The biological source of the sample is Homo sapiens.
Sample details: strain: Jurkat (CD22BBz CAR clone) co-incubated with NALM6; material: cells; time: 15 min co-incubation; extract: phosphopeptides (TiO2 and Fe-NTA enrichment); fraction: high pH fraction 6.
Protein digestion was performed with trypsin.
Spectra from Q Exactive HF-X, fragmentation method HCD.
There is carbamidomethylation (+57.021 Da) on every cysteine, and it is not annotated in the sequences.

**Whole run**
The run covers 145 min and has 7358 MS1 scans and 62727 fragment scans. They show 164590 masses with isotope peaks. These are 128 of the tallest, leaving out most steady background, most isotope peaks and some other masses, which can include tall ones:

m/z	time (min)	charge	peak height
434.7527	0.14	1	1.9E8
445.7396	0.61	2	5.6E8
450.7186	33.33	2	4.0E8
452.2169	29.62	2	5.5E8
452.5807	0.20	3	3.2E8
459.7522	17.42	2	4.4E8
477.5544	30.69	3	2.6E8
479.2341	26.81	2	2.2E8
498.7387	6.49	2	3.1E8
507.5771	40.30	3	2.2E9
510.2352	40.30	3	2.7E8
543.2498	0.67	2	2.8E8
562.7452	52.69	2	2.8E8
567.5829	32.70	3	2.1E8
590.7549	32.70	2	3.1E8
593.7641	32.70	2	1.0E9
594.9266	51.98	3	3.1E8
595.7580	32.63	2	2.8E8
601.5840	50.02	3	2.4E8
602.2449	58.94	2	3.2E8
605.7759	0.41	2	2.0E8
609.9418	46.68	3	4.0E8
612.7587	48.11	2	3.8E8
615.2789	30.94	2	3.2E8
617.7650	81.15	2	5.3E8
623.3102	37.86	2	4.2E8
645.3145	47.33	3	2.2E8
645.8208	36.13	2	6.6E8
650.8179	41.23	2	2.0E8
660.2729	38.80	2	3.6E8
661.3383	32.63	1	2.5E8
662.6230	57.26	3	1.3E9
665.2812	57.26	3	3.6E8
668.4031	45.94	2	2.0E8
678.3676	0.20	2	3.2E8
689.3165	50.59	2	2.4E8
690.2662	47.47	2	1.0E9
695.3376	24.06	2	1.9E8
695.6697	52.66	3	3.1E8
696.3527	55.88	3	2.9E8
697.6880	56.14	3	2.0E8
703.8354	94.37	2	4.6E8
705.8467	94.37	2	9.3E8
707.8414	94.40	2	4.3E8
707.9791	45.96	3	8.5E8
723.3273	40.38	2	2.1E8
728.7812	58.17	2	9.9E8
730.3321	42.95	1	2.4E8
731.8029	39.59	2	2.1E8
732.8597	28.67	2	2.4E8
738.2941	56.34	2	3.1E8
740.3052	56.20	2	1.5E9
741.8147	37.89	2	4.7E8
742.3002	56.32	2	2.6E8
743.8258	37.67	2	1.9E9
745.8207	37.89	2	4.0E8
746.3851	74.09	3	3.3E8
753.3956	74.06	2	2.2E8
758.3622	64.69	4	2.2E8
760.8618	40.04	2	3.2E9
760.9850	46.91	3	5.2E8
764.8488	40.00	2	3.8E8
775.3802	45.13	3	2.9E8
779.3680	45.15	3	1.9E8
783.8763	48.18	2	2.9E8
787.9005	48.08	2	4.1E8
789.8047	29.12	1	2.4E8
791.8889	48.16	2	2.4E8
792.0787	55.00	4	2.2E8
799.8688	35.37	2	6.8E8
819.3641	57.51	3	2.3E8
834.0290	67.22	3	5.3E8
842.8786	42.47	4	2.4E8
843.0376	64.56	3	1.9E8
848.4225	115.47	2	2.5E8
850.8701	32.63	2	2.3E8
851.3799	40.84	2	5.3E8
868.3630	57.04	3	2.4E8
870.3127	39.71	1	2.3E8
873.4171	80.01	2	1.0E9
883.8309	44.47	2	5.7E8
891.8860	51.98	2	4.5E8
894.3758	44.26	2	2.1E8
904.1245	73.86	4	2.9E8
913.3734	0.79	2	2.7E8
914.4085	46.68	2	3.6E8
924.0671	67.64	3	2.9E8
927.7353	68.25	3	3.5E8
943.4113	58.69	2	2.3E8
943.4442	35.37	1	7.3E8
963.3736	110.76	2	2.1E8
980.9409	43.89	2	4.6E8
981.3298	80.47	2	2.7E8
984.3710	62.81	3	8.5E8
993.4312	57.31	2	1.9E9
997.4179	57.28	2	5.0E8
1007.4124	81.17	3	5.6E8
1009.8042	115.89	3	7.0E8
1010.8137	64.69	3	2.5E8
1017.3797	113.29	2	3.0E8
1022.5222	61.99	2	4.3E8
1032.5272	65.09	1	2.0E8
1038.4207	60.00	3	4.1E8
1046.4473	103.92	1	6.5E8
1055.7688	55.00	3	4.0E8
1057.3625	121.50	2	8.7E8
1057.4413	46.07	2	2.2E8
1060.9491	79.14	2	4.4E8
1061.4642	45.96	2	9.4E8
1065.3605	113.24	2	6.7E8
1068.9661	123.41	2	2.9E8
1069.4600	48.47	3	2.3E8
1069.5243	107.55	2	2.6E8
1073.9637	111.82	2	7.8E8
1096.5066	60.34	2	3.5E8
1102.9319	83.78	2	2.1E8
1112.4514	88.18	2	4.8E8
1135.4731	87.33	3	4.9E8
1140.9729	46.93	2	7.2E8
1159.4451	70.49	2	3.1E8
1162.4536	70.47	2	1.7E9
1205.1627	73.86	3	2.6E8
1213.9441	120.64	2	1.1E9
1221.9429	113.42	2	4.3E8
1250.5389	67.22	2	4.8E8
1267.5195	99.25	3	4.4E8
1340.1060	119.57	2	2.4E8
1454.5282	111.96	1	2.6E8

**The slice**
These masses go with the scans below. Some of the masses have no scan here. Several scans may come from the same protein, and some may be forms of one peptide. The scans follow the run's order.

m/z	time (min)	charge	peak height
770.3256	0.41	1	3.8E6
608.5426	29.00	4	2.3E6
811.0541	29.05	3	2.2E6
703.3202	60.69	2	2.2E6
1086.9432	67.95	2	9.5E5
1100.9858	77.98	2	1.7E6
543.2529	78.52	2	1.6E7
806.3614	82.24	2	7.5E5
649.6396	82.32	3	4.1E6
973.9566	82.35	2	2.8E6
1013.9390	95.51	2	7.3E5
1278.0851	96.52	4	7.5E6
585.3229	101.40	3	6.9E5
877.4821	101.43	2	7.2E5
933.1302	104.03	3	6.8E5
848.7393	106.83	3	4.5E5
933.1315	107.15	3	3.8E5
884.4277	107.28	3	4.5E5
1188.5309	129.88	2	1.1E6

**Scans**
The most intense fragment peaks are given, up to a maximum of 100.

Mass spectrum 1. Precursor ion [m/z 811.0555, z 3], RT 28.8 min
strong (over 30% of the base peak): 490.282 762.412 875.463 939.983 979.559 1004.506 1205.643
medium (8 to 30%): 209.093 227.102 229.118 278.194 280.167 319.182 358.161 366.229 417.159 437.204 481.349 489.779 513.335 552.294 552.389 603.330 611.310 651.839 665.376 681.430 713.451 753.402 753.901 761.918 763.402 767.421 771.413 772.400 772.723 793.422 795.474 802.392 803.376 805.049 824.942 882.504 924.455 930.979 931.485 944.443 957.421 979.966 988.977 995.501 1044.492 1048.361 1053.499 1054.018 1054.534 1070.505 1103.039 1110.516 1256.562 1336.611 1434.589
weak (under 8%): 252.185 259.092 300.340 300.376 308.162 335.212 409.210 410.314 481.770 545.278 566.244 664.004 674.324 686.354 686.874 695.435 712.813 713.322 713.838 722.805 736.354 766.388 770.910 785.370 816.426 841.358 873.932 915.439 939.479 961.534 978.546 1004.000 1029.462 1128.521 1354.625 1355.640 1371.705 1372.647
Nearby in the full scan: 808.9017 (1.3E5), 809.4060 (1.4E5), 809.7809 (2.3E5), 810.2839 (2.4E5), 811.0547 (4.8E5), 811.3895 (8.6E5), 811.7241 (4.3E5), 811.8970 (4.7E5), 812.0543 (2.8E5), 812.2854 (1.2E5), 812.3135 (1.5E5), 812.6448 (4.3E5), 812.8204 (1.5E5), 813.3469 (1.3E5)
Best match: EPVEETDR[+6.0201]PS[+79.9663]PEPSNEAAK[+4.0251]PR[+6.0201]
Posterior probability: 0.99
Fragment assignments: 209.09 is b2-H2O+, 227.10 is b2+, 229.12 is int VE, 259.09 is int EE, 278.19 is y2+, 308.16 is b3-H2O+, 358.16 is int VEE, 410.31 is y3+, 437.20 is b4-H2O+, 481.35 is y4+, 481.77 is y9-NH3++, 490.28 is y9++, 552.39 is y5+, 566.24 is b5-H2O+, 603.33 is y11++, 681.43 is y6+, 767.42 is y14-H3PO4++, 795.47 is y7+, 805.05 is precursor-H2O+++, 816.43 is y14++, 824.94 is y15-H3PO4++, 873.93 is y15++, 875.46 is y16-H3PO4++, 882.50 is y8+, 924.46 is y16++, 939.98 is y17-H3PO4++, 944.44 is b8-H2O+, 979.56 is y9+, 979.97 is y17-H2O++, 988.98 is y17++, 1004.51 is y18-H3PO4++, 1044.49 is y18-H2O++, 1053.50 is y18++, 1103.04 is y19++, 1128.52 is b10-H3PO4+, 1205.64 is y11+, 1354.63 is b12-H3PO4+, 1355.64 is y12-NH3+, 1372.65 is y12+, 1434.59 is b12-H2O+

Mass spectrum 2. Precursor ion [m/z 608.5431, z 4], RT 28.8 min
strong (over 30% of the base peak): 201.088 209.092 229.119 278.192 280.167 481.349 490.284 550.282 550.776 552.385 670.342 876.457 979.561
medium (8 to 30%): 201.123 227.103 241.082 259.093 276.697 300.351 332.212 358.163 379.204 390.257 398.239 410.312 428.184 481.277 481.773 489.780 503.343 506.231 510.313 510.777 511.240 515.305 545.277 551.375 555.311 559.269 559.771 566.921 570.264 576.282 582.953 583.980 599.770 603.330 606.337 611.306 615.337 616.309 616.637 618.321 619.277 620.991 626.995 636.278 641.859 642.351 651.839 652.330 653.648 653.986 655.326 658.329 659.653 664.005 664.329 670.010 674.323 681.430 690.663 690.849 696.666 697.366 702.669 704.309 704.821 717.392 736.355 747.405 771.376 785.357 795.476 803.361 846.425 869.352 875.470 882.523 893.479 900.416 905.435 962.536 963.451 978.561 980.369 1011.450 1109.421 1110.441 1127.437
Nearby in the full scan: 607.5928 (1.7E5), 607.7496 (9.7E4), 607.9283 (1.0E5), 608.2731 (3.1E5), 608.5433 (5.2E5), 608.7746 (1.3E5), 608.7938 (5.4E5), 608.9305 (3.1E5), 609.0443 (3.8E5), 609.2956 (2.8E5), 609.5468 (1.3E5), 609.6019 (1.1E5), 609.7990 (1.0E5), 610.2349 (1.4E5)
Same neutral mass as scan 1, in a different charge state and at about the same time. Shared peaks include that scan's y3+, y4+, y5+, y6+, y7+, y9+, y9++ and y11++.
Best match: EPVEETDR[+6.0201]PS[+79.9663]PEPSNEAAK[+4.0251]PR[+6.0201]
Posterior probability: 0.85
Alternatives: EPVEET[+79.9663]DR[+6.0201]PSPEPSNEAAK[+4.0251]PR[+6.0201] (prob. 0.15)
Fragment assignments, taking the likeliest candidate: 209.09 is b2-H2O+, 227.10 is b2+, 276.70 is y5++, 278.19 is y2+, 332.21 is y6-H2O++, 358.16 is int VEE, 379.20 is int TDR[+6.0201], 398.24 is y7++, 410.31 is y3+, 481.28 is y9-H2O++, 481.35 is y4+, 481.77 is y9-NH3++, 490.28 is y9++, 552.39 is y5+, 576.28 is y20++++, 582.95 is y15+++, 603.33 is y11++, 616.64 is y16+++, 659.65 is y17+++, 681.43 is y6+, 702.67 is y18+++, 795.48 is y7+, 875.47 is y16-H3PO4++, 962.54 is y9-NH3+, 979.56 is y9+

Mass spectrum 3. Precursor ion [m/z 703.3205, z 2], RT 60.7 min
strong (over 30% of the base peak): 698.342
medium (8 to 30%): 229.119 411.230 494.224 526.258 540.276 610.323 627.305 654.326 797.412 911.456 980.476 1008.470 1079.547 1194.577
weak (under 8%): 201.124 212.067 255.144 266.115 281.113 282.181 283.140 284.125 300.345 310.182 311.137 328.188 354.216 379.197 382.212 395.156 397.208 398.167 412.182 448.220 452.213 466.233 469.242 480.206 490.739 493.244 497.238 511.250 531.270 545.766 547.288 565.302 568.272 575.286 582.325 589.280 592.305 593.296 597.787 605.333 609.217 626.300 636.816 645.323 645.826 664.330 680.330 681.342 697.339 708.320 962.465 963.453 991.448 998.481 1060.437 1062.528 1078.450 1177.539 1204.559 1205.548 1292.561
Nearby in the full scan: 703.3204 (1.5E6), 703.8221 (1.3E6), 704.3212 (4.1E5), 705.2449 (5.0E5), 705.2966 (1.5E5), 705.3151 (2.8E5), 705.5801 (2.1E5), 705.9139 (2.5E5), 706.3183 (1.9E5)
Best match: LDVS[+79.9663]NVATDTER[+6.0201]
Posterior probability: 0.99
Fragment assignments: 201.12 is a2+, 229.12 is b2+, 310.18 is y2+, 328.19 is b3+, 397.21 is b4-H3PO4+, 411.23 is y3+, 490.74 is y9-H3PO4++, 511.25 is b5-H3PO4+, 526.26 is y4+, 540.28 is y10-H3PO4++, 597.79 is y11-H3PO4++, 610.32 is b6-H3PO4+, 627.31 is y5+, 654.33 is precursor-H3PO4++, 680.33 is y6-H2O+, 698.34 is y6+, 797.41 is y7+, 911.46 is y8+, 980.48 is y9-H3PO4+, 998.48 is b10-H3PO4+, 1060.44 is y9-H2O+, 1078.45 is y9+, 1079.55 is y10-H3PO4+, 1194.58 is y11-H3PO4+, 1292.56 is y11+

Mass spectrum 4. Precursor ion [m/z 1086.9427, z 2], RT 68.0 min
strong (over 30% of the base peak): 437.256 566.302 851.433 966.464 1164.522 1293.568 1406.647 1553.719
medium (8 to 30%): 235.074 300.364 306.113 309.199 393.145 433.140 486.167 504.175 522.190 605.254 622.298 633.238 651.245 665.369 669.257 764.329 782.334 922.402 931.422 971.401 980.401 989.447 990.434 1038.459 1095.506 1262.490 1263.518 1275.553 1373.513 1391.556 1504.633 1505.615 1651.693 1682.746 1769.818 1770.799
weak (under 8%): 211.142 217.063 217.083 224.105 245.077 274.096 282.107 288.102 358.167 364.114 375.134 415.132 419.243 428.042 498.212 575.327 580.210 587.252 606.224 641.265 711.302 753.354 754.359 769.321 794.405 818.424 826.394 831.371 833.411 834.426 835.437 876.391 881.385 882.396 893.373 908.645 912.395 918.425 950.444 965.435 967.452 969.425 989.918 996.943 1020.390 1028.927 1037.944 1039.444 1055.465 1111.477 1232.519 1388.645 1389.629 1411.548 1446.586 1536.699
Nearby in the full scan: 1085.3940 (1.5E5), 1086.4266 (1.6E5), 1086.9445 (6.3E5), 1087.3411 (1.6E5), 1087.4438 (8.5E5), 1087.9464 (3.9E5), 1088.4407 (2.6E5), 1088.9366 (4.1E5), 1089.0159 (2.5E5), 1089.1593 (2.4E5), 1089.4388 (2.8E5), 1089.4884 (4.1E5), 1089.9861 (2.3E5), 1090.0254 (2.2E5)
Best match: ASM[+15.9949]SEFLES[+79.9663]EDGEVEQQR[+6.0201]
Posterior probability: 0.99
Fragment assignments: 217.06 is int SM[+15.9949]-H2O, 217.08 is int SE, 235.07 is int SM[+15.9949], 245.08 is int ED, 288.10 is b3-H2O+, 306.11 is b3+, 309.20 is y2+, 375.13 is b4-H2O+, 393.15 is b4+, 437.26 is y3+, 504.18 is b5-H2O+, 522.19 is b5+, 566.30 is y4+, 605.25 is b6-CH4SO+, 641.27 is a6+, 651.25 is b6-H2O+, 665.37 is y5+, 669.26 is b6+, 764.33 is b7-H2O+, 782.33 is b7+, 794.41 is y6+, 851.43 is y7+, 893.37 is b8-H2O+, 966.46 is y8+, 980.40 is b9-H3PO4+, 1037.94 is precursor-H3PO4++, 1095.51 is y9+, 1164.52 is y10-H3PO4+, 1262.49 is y10+, 1293.57 is y11-H3PO4+, 1391.56 is y11+, 1406.65 is y12-H3PO4+, 1504.63 is y12+, 1553.72 is y13-H3PO4+, 1651.69 is y13+, 1682.75 is y14-H3PO4+, 1769.82 is y15-H3PO4+

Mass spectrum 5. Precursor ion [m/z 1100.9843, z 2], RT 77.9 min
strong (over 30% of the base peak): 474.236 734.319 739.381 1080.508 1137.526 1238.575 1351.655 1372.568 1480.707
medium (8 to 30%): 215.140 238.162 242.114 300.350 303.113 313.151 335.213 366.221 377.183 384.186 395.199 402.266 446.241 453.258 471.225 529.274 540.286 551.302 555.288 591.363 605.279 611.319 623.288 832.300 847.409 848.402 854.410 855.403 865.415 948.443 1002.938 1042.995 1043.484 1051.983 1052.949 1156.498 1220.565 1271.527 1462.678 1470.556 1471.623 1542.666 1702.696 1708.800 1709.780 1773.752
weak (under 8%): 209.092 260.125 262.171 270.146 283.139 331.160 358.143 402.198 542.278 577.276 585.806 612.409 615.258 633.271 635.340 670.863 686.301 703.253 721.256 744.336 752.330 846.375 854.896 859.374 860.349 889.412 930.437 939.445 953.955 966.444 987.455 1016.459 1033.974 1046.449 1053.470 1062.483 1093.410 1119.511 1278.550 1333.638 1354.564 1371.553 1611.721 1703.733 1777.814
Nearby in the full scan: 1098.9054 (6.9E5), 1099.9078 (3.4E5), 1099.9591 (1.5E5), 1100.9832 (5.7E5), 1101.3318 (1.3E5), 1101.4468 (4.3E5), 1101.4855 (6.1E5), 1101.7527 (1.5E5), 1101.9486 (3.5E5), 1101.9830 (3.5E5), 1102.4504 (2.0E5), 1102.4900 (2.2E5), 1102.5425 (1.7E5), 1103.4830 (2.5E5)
Best match: EPVS[+79.9663]PMELTGPEDGAASSGAGR[+6.0201]
Posterior probability: 0.99
Fragment assignments: 209.09 is b2-H2O+, 215.14 is int LT, 238.16 is y2+, 358.14 is int PME, 366.22 is y4+, 395.20 is b4-H3PO4+, 453.26 is y5+, 540.29 is y6+, 611.32 is y7+, 623.29 is b6-H3PO4+, 703.25 is b6-H2O+, 721.26 is b6+, 739.38 is y9+, 752.33 is b7-H3PO4+, 832.30 is b7-H2O+, 854.41 is y10+, 854.90 is y18++, 855.40 is y18++ iso1, 865.42 is b8-H3PO4+, 889.41 is y19-H3PO4++, 1051.98 is precursor-H3PO4++, 1062.48 is y12-H2O+, 1080.51 is y12+, 1119.51 is y13-H2O+, 1137.53 is y13+, 1220.57 is y14-H2O+, 1238.58 is y14+, 1333.64 is y15-H2O+, 1351.66 is y15+, 1462.68 is y16-H2O+, 1480.71 is y16+, 1708.80 is y18+, 1777.81 is y19-H3PO4+

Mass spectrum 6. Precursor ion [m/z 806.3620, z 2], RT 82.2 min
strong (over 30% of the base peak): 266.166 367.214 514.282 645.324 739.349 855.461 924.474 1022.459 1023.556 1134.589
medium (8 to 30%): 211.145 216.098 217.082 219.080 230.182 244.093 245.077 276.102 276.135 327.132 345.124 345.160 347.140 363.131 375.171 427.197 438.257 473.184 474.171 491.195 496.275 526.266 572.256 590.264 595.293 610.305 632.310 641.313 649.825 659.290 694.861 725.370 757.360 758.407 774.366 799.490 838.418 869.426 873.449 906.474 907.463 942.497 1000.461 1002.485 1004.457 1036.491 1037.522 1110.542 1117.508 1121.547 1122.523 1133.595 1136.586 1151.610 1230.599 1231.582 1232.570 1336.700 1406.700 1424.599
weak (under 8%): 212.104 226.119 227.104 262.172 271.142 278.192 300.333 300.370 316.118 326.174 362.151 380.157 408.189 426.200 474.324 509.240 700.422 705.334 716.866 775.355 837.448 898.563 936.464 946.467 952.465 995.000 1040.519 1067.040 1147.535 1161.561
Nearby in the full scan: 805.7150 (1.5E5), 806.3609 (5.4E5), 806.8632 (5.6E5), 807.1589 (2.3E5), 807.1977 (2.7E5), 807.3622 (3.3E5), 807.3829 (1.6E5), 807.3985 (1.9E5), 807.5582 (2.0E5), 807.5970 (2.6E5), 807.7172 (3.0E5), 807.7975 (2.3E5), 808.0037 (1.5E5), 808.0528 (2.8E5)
Best match: GSAM[+15.9949]QVS[+79.9663]PLMFTDK[+4.0251]
Posterior probability: 0.99
Fragment assignments: 211.15 is int PL, 216.10 is b3+, 217.08 is int TD, 219.08 is int AM[+15.9949], 266.17 is y2+, 276.10 is int M[+15.9949]Q, 345.12 is b4-H2O+, 347.14 is int AM[+15.9949]Q, 363.13 is b4+, 367.21 is y3+, 375.17 is int M[+15.9949]QV, 427.20 is b5-CH4SO+, 473.18 is b5-H2O+, 474.17 is b5-NH3+, 491.20 is b5+, 496.28 is y4-H2O+, 514.28 is y4+, 526.27 is b6-CH4SO+, 572.26 is b6-H2O+, 590.26 is b6+, 645.32 is y5+, 649.83 is y11-H3PO4++, 659.29 is b7-H3PO4+, 705.33 is int PLMFTD, 758.41 is y6+, 774.37 is precursor-CH4SO++, 837.45 is y7-H2O+, 855.46 is y7+, 869.43 is b9-H3PO4+, 924.47 is y8-H3PO4+, 1000.46 is b10-H3PO4+, 1004.46 is y8-H2O+, 1022.46 is y8+, 1023.56 is y9-H3PO4+, 1147.54 is b11-H3PO4+, 1151.61 is y10-H3PO4+, 1231.58 is y10-H2O+, 1232.57 is y10-NH3+

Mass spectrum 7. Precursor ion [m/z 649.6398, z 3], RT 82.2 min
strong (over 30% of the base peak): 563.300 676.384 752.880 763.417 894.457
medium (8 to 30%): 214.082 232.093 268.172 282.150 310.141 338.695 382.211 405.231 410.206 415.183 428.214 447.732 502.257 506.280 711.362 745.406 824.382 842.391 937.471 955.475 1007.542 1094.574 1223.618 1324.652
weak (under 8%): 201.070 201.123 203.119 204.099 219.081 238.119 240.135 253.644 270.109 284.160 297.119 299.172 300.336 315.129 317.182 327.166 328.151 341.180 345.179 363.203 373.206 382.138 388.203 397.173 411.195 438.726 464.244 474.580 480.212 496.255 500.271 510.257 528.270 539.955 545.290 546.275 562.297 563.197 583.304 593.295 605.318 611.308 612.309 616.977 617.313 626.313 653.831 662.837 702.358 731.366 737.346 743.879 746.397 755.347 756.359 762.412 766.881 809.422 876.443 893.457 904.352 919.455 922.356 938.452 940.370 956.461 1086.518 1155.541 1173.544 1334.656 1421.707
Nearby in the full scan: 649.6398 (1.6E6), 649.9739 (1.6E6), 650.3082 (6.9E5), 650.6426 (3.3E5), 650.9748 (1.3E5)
Best match: SGSLT[+79.9663]PTESIMSLGTHSR[+6.0201]
Posterior probability: 0.99
Fragment assignments: 201.07 is int MS-H2O, 201.12 is int SL, 203.12 is y3++, 204.10 is a3+, 214.08 is b3-H2O+, 219.08 is int MS, 232.09 is b3+, 253.64 is y4++, 268.17 is y2+, 282.15 is y5++, 310.14 is int PTE-H2O, 317.18 is a4+, 327.17 is b4-H2O+, 328.15 is int PTE, 338.70 is y6++, 345.18 is b4+, 373.21 is y7-H2O++, 382.14 is int SLT[+79.9663], 382.21 is y7++, 388.20 is y3-NH3+, 405.23 is y3+, 415.18 is int PTES, 428.21 is b5-H3PO4+, 438.73 is y8-H2O++, 447.73 is y8++, 506.28 is y4+, 528.27 is int PTESI, 545.29 is y5-H2O+, 546.28 is y5-NH3+, 563.30 is y5+, 612.31 is y11++, 616.98 is precursor-H3PO4+++, 617.31 is precursor-H3PO4+++ iso1, 626.31 is b7-H3PO4+, 653.83 is y12-H2O++, 662.84 is y12++, 676.38 is y6+, 702.36 is y13-H2O++, 711.36 is y13++, 745.41 is y7-H2O+, 746.40 is y7-NH3+, 752.88 is y14-H3PO4++, 763.42 is y7+, 809.42 is y15-H3PO4++, 842.39 is b9-H3PO4+, 876.44 is y8-H2O+, 894.46 is y8+, 922.36 is b9-H2O+, 940.37 is b9+, 955.48 is b10-H3PO4+, 1007.54 is y9+, 1086.52 is b11-H3PO4+, 1094.57 is y10+, 1173.54 is b12-H3PO4+, 1223.62 is y11+, 1421.71 is y13+

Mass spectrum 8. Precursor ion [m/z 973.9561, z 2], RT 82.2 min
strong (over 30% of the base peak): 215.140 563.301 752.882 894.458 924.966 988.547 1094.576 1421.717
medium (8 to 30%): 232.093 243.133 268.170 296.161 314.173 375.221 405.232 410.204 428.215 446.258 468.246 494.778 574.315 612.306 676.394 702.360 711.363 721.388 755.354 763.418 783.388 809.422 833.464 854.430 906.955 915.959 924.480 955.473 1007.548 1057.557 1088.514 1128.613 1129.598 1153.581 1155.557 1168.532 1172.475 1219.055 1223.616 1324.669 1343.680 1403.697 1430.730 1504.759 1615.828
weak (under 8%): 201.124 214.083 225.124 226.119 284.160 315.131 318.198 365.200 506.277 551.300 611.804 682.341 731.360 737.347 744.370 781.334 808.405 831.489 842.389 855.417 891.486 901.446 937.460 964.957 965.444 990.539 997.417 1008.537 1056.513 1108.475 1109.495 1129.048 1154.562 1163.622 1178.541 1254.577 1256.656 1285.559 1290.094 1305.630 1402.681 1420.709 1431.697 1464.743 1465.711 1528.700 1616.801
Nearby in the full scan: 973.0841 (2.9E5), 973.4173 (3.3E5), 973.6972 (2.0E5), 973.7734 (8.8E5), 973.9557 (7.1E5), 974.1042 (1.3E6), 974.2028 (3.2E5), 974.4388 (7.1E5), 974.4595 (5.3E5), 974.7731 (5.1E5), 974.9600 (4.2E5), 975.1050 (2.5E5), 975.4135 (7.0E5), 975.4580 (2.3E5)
Same neutral mass as scan 7, in a different charge state and at about the same time. Recurring here: that scan's y7+, y8+, y9+, y10+, y11+, y11++, y13+ and y13++.
Best match: SGSLT[+79.9663]PTESIMSLGTHSR[+6.0201]
Posterior probability: 0.99
Fragment assignments: 201.12 is int SL, 214.08 is b3-H2O+, 232.09 is b3+, 268.17 is y2+, 405.23 is y3+, 428.22 is b5-H3PO4+, 506.28 is y4+, 563.30 is y5+, 612.31 is y11++, 702.36 is y13-H2O++, 711.36 is y13++, 752.88 is y14-H3PO4++, 755.35 is b8-H3PO4+, 763.42 is y7+, 809.42 is y15-H3PO4++, 842.39 is b9-H3PO4+, 894.46 is y8+, 924.97 is precursor-H3PO4++, 955.47 is b10-H3PO4+, 964.96 is precursor-H2O++, 965.44 is precursor-NH3++, 1007.55 is y9+, 1094.58 is y10+, 1223.62 is y11+, 1324.67 is y12+, 1403.70 is y13-H2O+, 1421.72 is y13+, 1504.76 is y14-H3PO4+

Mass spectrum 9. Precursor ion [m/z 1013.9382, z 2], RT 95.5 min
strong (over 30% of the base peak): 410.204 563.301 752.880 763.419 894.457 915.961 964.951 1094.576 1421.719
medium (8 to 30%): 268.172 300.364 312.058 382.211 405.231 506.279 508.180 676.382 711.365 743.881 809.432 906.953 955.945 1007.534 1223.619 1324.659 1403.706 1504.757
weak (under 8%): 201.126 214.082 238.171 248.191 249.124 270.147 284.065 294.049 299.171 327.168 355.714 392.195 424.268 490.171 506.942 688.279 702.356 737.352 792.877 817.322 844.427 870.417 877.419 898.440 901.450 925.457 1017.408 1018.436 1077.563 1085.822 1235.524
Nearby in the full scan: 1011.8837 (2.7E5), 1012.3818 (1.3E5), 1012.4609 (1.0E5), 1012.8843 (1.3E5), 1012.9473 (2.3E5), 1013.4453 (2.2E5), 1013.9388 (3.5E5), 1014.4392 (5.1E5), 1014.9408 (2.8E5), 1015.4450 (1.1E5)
Compared with scan 8, the neutral mass is about 79.96 Da heavier. Recurring here: scan 8's y7+, y8+, y9+, y10+, y11+, y12+, y13+ and y13++. Moved by the same mass: that scan's b3+ to 312.06.
Best match: SGS[+79.9663]LT[+79.9663]PTESIMSLGTHSR[+6.0201]
Posterior probability: 0.50
Alternatives: S[+79.9663]GSLT[+79.9663]PTESIMSLGTHSR[+6.0201] (prob. 0.45)
Fragment assignments, taking the likeliest candidate: 201.13 is int SI, 214.08 is b3-H3PO4+, 268.17 is y2+, 284.07 is a3+, 294.05 is b3-H2O+, 312.06 is b3+, 327.17 is b4-H3PO4+, 405.23 is y3+, 506.28 is y4+, 508.18 is b5-H3PO4+, 563.30 is y5+, 676.38 is y6+, 702.36 is y13-H2O++, 711.37 is y13++, 752.88 is y14-H3PO4++, 763.42 is y7+, 809.43 is y15-H3PO4++, 894.46 is y8+, 964.95 is precursor-H3PO4++, 1007.53 is y9+, 1094.58 is y10+, 1223.62 is y11+, 1324.66 is y12+, 1403.71 is y13-H2O+, 1421.72 is y13+, 1504.76 is y14-H3PO4+

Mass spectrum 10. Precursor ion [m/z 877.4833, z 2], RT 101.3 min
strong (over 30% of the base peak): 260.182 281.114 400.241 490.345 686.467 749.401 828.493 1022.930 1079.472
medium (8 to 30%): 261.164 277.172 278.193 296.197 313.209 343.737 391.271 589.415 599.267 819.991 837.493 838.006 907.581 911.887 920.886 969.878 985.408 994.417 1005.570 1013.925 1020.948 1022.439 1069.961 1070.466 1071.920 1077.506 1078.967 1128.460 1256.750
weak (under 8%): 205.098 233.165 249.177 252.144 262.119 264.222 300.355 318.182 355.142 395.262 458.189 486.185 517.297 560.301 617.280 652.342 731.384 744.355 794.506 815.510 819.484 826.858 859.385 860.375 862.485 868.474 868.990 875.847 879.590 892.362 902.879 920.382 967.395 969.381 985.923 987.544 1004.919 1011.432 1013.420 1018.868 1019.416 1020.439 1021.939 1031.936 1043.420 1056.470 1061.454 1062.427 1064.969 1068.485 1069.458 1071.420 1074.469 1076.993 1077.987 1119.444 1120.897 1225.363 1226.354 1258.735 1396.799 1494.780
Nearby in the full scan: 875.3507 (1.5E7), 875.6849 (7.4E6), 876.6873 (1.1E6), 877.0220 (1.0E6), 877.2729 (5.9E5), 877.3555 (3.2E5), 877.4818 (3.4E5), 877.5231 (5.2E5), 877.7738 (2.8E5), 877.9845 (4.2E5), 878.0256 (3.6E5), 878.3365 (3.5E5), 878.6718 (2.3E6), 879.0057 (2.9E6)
Best match: R[+6.0201]PAS[+79.9663]PALLLPPCMLK[+4.0251]
Posterior probability: 0.98
Fragment assignments: 260.18 is b2+, 264.22 is y2+, 313.21 is b3-H2O+, 355.14 is int PPC, 395.26 is y3+, 400.24 is b4-H3PO4+, 486.19 is int PPCM, 599.27 is int PPCML, 652.34 is y5+, 749.40 is y6+, 794.51 is b8-H3PO4+, 828.49 is precursor-H3PO4++, 862.49 is y7+, 868.47 is precursor-H2O++, 907.58 is b9-H3PO4+, 987.54 is b9-H2O+, 1005.57 is b9+, 1256.75 is y11+, 1396.80 is y13-H3PO4+, 1494.78 is y13+

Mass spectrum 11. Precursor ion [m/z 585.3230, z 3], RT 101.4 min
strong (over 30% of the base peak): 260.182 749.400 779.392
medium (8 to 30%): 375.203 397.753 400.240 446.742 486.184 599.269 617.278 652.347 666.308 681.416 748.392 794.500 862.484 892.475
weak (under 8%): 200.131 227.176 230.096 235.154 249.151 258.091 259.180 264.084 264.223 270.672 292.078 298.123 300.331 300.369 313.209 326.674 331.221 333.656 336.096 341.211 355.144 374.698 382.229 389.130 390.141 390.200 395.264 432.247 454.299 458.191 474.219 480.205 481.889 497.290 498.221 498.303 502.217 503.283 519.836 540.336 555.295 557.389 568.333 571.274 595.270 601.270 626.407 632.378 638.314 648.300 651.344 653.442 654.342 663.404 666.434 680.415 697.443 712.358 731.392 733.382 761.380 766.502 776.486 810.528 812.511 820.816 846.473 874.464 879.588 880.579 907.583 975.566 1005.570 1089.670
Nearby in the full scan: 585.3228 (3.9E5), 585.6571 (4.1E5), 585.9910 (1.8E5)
Same neutral mass as scan 10, at another charge and at about the same time. Recurring here: that scan's b2+, b9+, y2+, y3+, y5+, y6+ and y7+.
Best match: R[+6.0201]PAS[+79.9663]PALLLPPCMLK[+4.0251]
Posterior probability: 0.99
Fragment assignments: 227.18 is int LL, 230.10 is int PC-CO, 249.15 is b5-H3PO4++, 258.09 is int PC, 260.18 is b2+, 264.08 is int CM-CO, 264.22 is y2+, 292.08 is int CM, 313.21 is b3-H2O+, 326.67 is y5++, 331.22 is b3+, 333.66 is b6++, 336.10 is int PAS[+79.9663], 341.21 is b7-H3PO4++, 355.14 is int PPC, 375.20 is y6++, 389.13 is int PCM, 390.20 is b7++, 395.26 is y3+, 397.75 is b8-H3PO4++, 400.24 is b4-H3PO4+, 446.74 is b8++, 454.30 is b9-H3PO4++, 480.21 is b4-H2O+, 486.18 is int PPCM, 497.29 is b5-H3PO4+, 498.22 is b4+, 502.22 is int PCML, 503.28 is b9++, 555.30 is y4+, 568.33 is b6-H3PO4+, 595.27 is b5+, 599.27 is int PPCML, 638.31 is a6+, 648.30 is b6-H2O+, 652.35 is y5+, 666.31 is b6+, 681.42 is b7-H3PO4+, 749.40 is y6+, 761.38 is b7-H2O+, 779.39 is b7+, 794.50 is b8-H3PO4+, 862.48 is y7+, 874.46 is b8-H2O+, 892.48 is b8+, 907.58 is b9-H3PO4+, 975.57 is y8+, 1005.57 is b9+

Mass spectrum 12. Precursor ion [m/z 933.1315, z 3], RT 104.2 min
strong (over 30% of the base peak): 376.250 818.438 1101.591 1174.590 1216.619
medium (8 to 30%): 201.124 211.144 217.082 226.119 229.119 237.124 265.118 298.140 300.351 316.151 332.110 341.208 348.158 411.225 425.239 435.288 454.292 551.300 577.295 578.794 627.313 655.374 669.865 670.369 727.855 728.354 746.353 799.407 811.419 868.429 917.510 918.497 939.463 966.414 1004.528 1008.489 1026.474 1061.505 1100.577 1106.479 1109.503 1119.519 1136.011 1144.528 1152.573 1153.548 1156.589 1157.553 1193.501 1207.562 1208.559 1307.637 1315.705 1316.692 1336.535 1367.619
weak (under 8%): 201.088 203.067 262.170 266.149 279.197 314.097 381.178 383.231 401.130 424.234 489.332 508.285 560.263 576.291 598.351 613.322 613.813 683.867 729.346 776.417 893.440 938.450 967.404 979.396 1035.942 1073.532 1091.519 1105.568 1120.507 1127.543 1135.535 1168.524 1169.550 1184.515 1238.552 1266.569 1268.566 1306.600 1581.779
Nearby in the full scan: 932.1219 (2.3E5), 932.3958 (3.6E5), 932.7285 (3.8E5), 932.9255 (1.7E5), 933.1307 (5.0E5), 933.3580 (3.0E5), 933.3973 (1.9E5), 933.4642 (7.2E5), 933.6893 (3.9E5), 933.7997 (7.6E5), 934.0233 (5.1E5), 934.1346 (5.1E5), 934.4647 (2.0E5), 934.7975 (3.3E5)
Best match: IDSIPHLNNS[+79.9663]TPLVDPSVYGYGVQK[+4.0251]
Posterior probability: 0.50
Alternatives: IDSIPHLNNST[+79.9663]PLVDPSVYGYGVQK[+4.0251] (prob. 0.45)
Fragment assignments, taking the likeliest candidate: 201.12 is a2+, 229.12 is b2+, 262.17 is y2-NH3+, 279.20 is y2+, 298.14 is b3-H2O+, 316.15 is b3+, 411.23 is b4-H2O+, 425.24 is int PLVD, 435.29 is y4+, 508.29 is b5-H2O+, 551.30 is y10++, 576.29 is int PHLNN, 598.35 is y5+, 655.37 is y6+, 818.44 is y7+, 917.51 is y8+, 1004.53 is b9+, 1073.53 is b10-H3PO4+, 1091.52 is b20-H2O++, 1101.59 is y10+, 1127.54 is y20-H2O++, 1174.59 is b11-H3PO4+, 1216.62 is y11+, 1315.71 is y12+, 1581.78 is b14+

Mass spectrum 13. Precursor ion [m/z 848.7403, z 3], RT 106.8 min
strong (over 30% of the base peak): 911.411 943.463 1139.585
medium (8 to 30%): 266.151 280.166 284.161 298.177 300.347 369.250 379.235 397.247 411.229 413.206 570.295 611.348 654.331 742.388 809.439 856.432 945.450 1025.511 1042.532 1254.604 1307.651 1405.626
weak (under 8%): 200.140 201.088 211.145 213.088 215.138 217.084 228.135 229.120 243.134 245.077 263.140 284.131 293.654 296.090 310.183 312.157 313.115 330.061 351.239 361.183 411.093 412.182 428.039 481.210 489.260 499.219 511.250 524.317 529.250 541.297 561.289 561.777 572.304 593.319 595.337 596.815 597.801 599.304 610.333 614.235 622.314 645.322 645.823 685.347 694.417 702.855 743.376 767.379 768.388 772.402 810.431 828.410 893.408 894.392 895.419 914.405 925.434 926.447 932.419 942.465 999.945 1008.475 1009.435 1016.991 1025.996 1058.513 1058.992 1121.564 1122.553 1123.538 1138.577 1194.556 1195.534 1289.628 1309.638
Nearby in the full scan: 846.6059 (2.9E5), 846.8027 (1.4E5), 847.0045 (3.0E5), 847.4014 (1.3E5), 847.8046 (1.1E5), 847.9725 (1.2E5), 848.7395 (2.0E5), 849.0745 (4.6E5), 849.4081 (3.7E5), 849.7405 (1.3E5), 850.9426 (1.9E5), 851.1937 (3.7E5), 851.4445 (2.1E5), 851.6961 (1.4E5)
Best match: LPSVPTVDSVS[+79.9663]QDPVSNMSITER[+6.0201]
Posterior probability: 0.55
Alternatives: LPSVPTVDS[+79.9663]VSQDPVSNMSITER[+6.0201] (prob. 0.40)
Fragment assignments, taking the likeliest candidate: 211.15 is b2+, 213.09 is int DP, 215.14 is int IT, 266.15 is int PSV-H2O, 280.17 is b3-H2O+, 284.16 is int PSV, 298.18 is b3+, 310.18 is y2+, 312.16 is int DPV, 369.25 is a4+, 379.24 is b4-H2O+, 397.25 is b4+, 411.09 is int S[+79.9663]QD, 411.23 is y3+, 413.21 is int PTVD, 524.32 is y4+, 561.29 is y10-H2O++, 561.78 is y10-NH3++, 570.30 is y10++, 599.30 is int PTVDSV, 611.35 is y5+, 694.42 is b7+, 742.39 is y6+, 809.44 is b8+, 856.43 is y7+, 926.45 is y8-NH3+, 943.46 is y8+, 1025.51 is y9-NH3+, 1042.53 is y9+, 1121.56 is y10-H2O+, 1122.55 is y10-NH3+, 1139.59 is y10+, 1254.60 is y11+, 1307.65 is b13-H3PO4+, 1405.63 is b13+

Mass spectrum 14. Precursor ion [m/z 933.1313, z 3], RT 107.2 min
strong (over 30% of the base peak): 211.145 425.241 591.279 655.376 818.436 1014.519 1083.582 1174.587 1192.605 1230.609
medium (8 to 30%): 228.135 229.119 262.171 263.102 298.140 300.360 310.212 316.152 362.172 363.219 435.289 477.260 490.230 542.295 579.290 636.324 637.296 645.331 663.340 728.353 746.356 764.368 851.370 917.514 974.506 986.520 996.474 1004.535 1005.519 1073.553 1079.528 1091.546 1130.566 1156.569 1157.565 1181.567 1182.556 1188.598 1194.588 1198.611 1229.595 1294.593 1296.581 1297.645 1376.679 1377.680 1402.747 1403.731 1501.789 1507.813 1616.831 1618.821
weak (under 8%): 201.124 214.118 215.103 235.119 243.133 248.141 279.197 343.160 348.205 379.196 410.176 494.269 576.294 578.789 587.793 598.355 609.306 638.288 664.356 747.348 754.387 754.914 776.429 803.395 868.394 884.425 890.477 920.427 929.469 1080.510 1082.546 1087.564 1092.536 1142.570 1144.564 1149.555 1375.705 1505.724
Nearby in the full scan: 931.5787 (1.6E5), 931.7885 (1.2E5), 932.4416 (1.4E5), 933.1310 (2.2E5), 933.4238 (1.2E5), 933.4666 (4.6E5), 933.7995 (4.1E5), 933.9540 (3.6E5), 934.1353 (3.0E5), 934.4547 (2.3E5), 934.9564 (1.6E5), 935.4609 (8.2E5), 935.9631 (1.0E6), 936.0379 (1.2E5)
Best match: IDSIPHLNNSTPLVDPS[+79.9663]VYGYGVQK[+4.0251]
Posterior probability: 0.99
Fragment assignments: 201.12 is a2+, 211.15 is int IP, 215.10 is int VD, 228.14 is int LN, 229.12 is b2+, 235.12 is int PH, 262.17 is y2-NH3+, 279.20 is y2+, 298.14 is b3-H2O+, 310.21 is int PLV, 316.15 is b3+, 348.21 is int IPH, 425.24 is int PLVD, 435.29 is y4+, 542.30 is y10-H3PO4++, 576.29 is int PHLNN, 587.79 is b11-H2O++, 591.28 is y10++, 598.36 is y5+, 636.32 is b12-H2O++, 645.33 is b12++, 655.38 is y6+, 663.34 is b6+, 746.36 is y13-NH3++, 776.43 is b7+, 803.40 is y14++, 818.44 is y7+, 890.48 is b8+, 917.51 is y8+, 986.52 is b9-H2O+, 1004.54 is b9+, 1073.55 is b10-H2O+, 1083.58 is y10-H3PO4+, 1087.56 is y20-H3PO4++, 1091.55 is b10+, 1174.59 is b11-H2O+, 1181.57 is y10+, 1192.61 is b11+, 1198.61 is y11-H3PO4+, 1296.58 is y11+, 1402.75 is b13+, 1501.79 is b14+, 1507.81 is y14-H3PO4+, 1616.83 is b15+

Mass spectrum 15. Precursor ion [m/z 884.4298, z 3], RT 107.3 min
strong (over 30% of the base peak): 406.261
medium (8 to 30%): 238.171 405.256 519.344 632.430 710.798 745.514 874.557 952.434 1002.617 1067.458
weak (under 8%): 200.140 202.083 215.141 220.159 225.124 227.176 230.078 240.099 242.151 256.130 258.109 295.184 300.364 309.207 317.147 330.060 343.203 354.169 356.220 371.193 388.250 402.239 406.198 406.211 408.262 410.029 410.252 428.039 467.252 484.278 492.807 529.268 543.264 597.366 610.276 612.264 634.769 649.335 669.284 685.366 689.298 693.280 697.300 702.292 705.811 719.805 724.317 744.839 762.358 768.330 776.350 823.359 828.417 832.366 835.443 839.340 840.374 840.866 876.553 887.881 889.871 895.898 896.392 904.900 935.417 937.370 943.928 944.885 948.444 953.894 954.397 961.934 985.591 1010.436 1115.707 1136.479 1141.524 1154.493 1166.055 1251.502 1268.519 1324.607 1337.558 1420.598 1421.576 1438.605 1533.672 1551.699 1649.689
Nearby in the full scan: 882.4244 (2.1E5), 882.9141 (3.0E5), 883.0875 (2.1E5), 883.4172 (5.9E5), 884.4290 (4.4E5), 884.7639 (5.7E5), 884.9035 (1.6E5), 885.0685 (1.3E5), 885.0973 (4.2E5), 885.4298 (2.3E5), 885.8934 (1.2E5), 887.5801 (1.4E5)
Best match: NGPGFHNDIDSNS[+79.9663]TIQEILIPASK[+4.0251]
Posterior probability: 0.95
Fragment assignments: 202.08 is int SN, 215.14 is int TI, 220.16 is y2-H2O+, 227.18 is int IL, 230.08 is int ND, 238.17 is y2+, 240.10 is int QE-H2O, 242.15 is int IQ, 256.13 is int PAS, 258.11 is int QE, 309.21 is y3+, 356.22 is int EIL, 371.19 is int IQE, 388.25 is y4-H2O+, 406.26 is y4+, 484.28 is int IQEI, 492.81 is y9-H2O++, 519.34 is y5+, 610.28 is b6+, 632.43 is y6+, 634.77 is b12++, 669.28 is b13-H3PO4++, 719.81 is b14-H3PO4++, 724.32 is b7+, 745.51 is y7+, 776.35 is b15-H3PO4++, 839.34 is b8+, 840.37 is b16-H3PO4++, 874.56 is y8+, 904.90 is b17-H3PO4++, 935.42 is b9-NH3+, 944.89 is b17-H2O++, 952.43 is b9+, 953.89 is b17++, 954.40 is b17++ iso1, 985.59 is y9-NH3+, 1002.62 is y9+, 1010.44 is b18++, 1067.46 is b10+, 1115.71 is y10+, 1136.48 is b11-H2O+, 1154.49 is b11+, 1251.50 is b12-NH3+, 1268.52 is b12+, 1337.56 is b13-H3PO4+, 1438.61 is b14-H3PO4+, 1551.70 is b15-H3PO4+, 1649.69 is b15+

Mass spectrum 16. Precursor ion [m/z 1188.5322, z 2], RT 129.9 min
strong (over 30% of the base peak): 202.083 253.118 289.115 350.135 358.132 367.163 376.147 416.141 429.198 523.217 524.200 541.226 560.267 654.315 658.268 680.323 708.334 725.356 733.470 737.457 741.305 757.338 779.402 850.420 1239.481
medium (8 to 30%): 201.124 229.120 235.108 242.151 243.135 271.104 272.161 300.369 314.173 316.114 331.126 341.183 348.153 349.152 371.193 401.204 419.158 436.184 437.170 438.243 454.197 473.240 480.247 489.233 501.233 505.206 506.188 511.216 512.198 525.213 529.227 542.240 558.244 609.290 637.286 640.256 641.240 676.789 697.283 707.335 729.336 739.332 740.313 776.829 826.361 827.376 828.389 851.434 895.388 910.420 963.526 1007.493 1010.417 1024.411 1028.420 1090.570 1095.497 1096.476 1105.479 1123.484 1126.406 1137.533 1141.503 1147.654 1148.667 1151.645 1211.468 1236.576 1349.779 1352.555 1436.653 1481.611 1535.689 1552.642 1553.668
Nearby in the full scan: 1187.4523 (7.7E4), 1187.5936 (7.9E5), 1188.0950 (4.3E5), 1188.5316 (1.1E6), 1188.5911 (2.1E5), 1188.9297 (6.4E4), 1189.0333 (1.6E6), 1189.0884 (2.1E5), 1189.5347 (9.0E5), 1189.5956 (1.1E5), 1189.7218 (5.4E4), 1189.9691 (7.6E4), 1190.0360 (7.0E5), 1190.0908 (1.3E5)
Best match: NADDLEVSS[+79.9663]DIIEAVAISSNSF
Posterior probability: 0.55
Alternatives: NADDLEVS[+79.9663]SDIIEAVAISSNSF (prob. 0.40)
Fragment assignments, taking the likeliest candidate: 201.12 is int IS, 202.08 is int SN, 229.12 is int DL, 235.11 is y2-H2O+, 242.15 is int AVA, 243.14 is int LE, 253.12 is y2+, 271.10 is int SSN-H2O, 272.16 is int AIS, 289.12 is int SSN, 314.17 is int IEA, 349.15 is y3-H2O+, 350.14 is y3-NH3+, 367.16 is y3+, 371.19 is int EAVA, 376.15 is int SSNS, 416.14 is b4+, 436.18 is y4-H2O+, 437.17 is y4-NH3+, 454.20 is y4+, 501.23 is a5+, 511.22 is b5-H2O+, 512.20 is b5-NH3+, 523.22 is y5-H2O+, 524.20 is y5-NH3+, 529.23 is b5+, 541.23 is y5+, 637.29 is y6-NH3+, 640.26 is b6-H2O+, 641.24 is b6-NH3+, 654.32 is y6+, 658.27 is b6+, 707.34 is y7-H2O+, 725.36 is y7+, 739.33 is b7-H2O+, 740.31 is b7-NH3+, 757.34 is b7+, 826.36 is b8-H2O+, 1028.42 is b10-H3PO4+, 1126.41 is b10+, 1141.50 is b11-H3PO4+, 1239.48 is b11+, 1352.56 is b12+, 1481.61 is b13+, 1552.64 is b14+

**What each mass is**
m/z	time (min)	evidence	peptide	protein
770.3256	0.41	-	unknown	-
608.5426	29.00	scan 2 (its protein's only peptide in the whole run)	EPVEETDR[+6.0201]PS[+79.9663]PEPSNEAAK[+4.0251]PR[+6.0201] (site uncertain)	OGFRL1 (rests on one peptide)
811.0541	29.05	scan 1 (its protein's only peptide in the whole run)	EPVEETDR[+6.0201]PS[+79.9663]PEPSNEAAK[+4.0251]PR[+6.0201]	OGFRL1 (rests on one peptide)
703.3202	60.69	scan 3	LDVS[+79.9663]NVATDTER[+6.0201]	LRBA
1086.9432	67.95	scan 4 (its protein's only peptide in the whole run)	ASM[+15.9949]SEFLES[+79.9663]EDGEVEQQR[+6.0201]	SUZ12 (rests on one peptide)
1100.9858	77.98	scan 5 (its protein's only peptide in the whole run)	EPVS[+79.9663]PMELTGPEDGAASSGAGR[+6.0201]	KDM4B (rests on one peptide)
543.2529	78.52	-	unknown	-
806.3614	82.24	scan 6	GSAM[+15.9949]QVS[+79.9663]PLMFTDK[+4.0251]	LRBA
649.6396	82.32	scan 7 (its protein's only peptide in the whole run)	SGSLT[+79.9663]PTESIMSLGTHSR[+6.0201]	TRAK1 (rests on one peptide)
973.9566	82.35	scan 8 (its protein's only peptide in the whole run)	SGSLT[+79.9663]PTESIMSLGTHSR[+6.0201]	TRAK1 (rests on one peptide)
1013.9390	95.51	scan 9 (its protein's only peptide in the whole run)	SGS[+79.9663]LT[+79.9663]PTESIMSLGTHSR[+6.0201] (site uncertain)	TRAK1 (rests on one peptide)
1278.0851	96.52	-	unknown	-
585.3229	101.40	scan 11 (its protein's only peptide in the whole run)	R[+6.0201]PAS[+79.9663]PALLLPPCMLK[+4.0251]	BRF2 (rests on one peptide)
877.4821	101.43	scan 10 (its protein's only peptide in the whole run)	R[+6.0201]PAS[+79.9663]PALLLPPCMLK[+4.0251]	BRF2 (rests on one peptide)
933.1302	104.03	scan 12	IDSIPHLNNS[+79.9663]TPLVDPSVYGYGVQK[+4.0251] (site uncertain)	FUBP3
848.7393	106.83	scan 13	LPSVPTVDSVS[+79.9663]QDPVSNMSITER[+6.0201] (site uncertain)	LRBA
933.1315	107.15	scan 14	IDSIPHLNNSTPLVDPS[+79.9663]VYGYGVQK[+4.0251]	FUBP3
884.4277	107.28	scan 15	NGPGFHNDIDSNS[+79.9663]TIQEILIPASK[+4.0251]	FUBP3
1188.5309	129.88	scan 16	NADDLEVSS[+79.9663]DIIEAVAISSNSF (site uncertain)	LRBA

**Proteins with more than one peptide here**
- Scans 3, 6, 13 and 16: 4 peptides of Lipopolysaccharide-responsive and beige-like anchor protein (LRBA, P50851). These scans cover residues 1044-1065, 1244-1255, 1777-1799 and 2490-2503 of its 2863 residues.
- Scans 12, 14 and 15: 2 peptides of Far upstream element-binding protein 3 (FUBP3, Q96I24). These scans cover residues 33-57 and 150-173 of its 572 residues.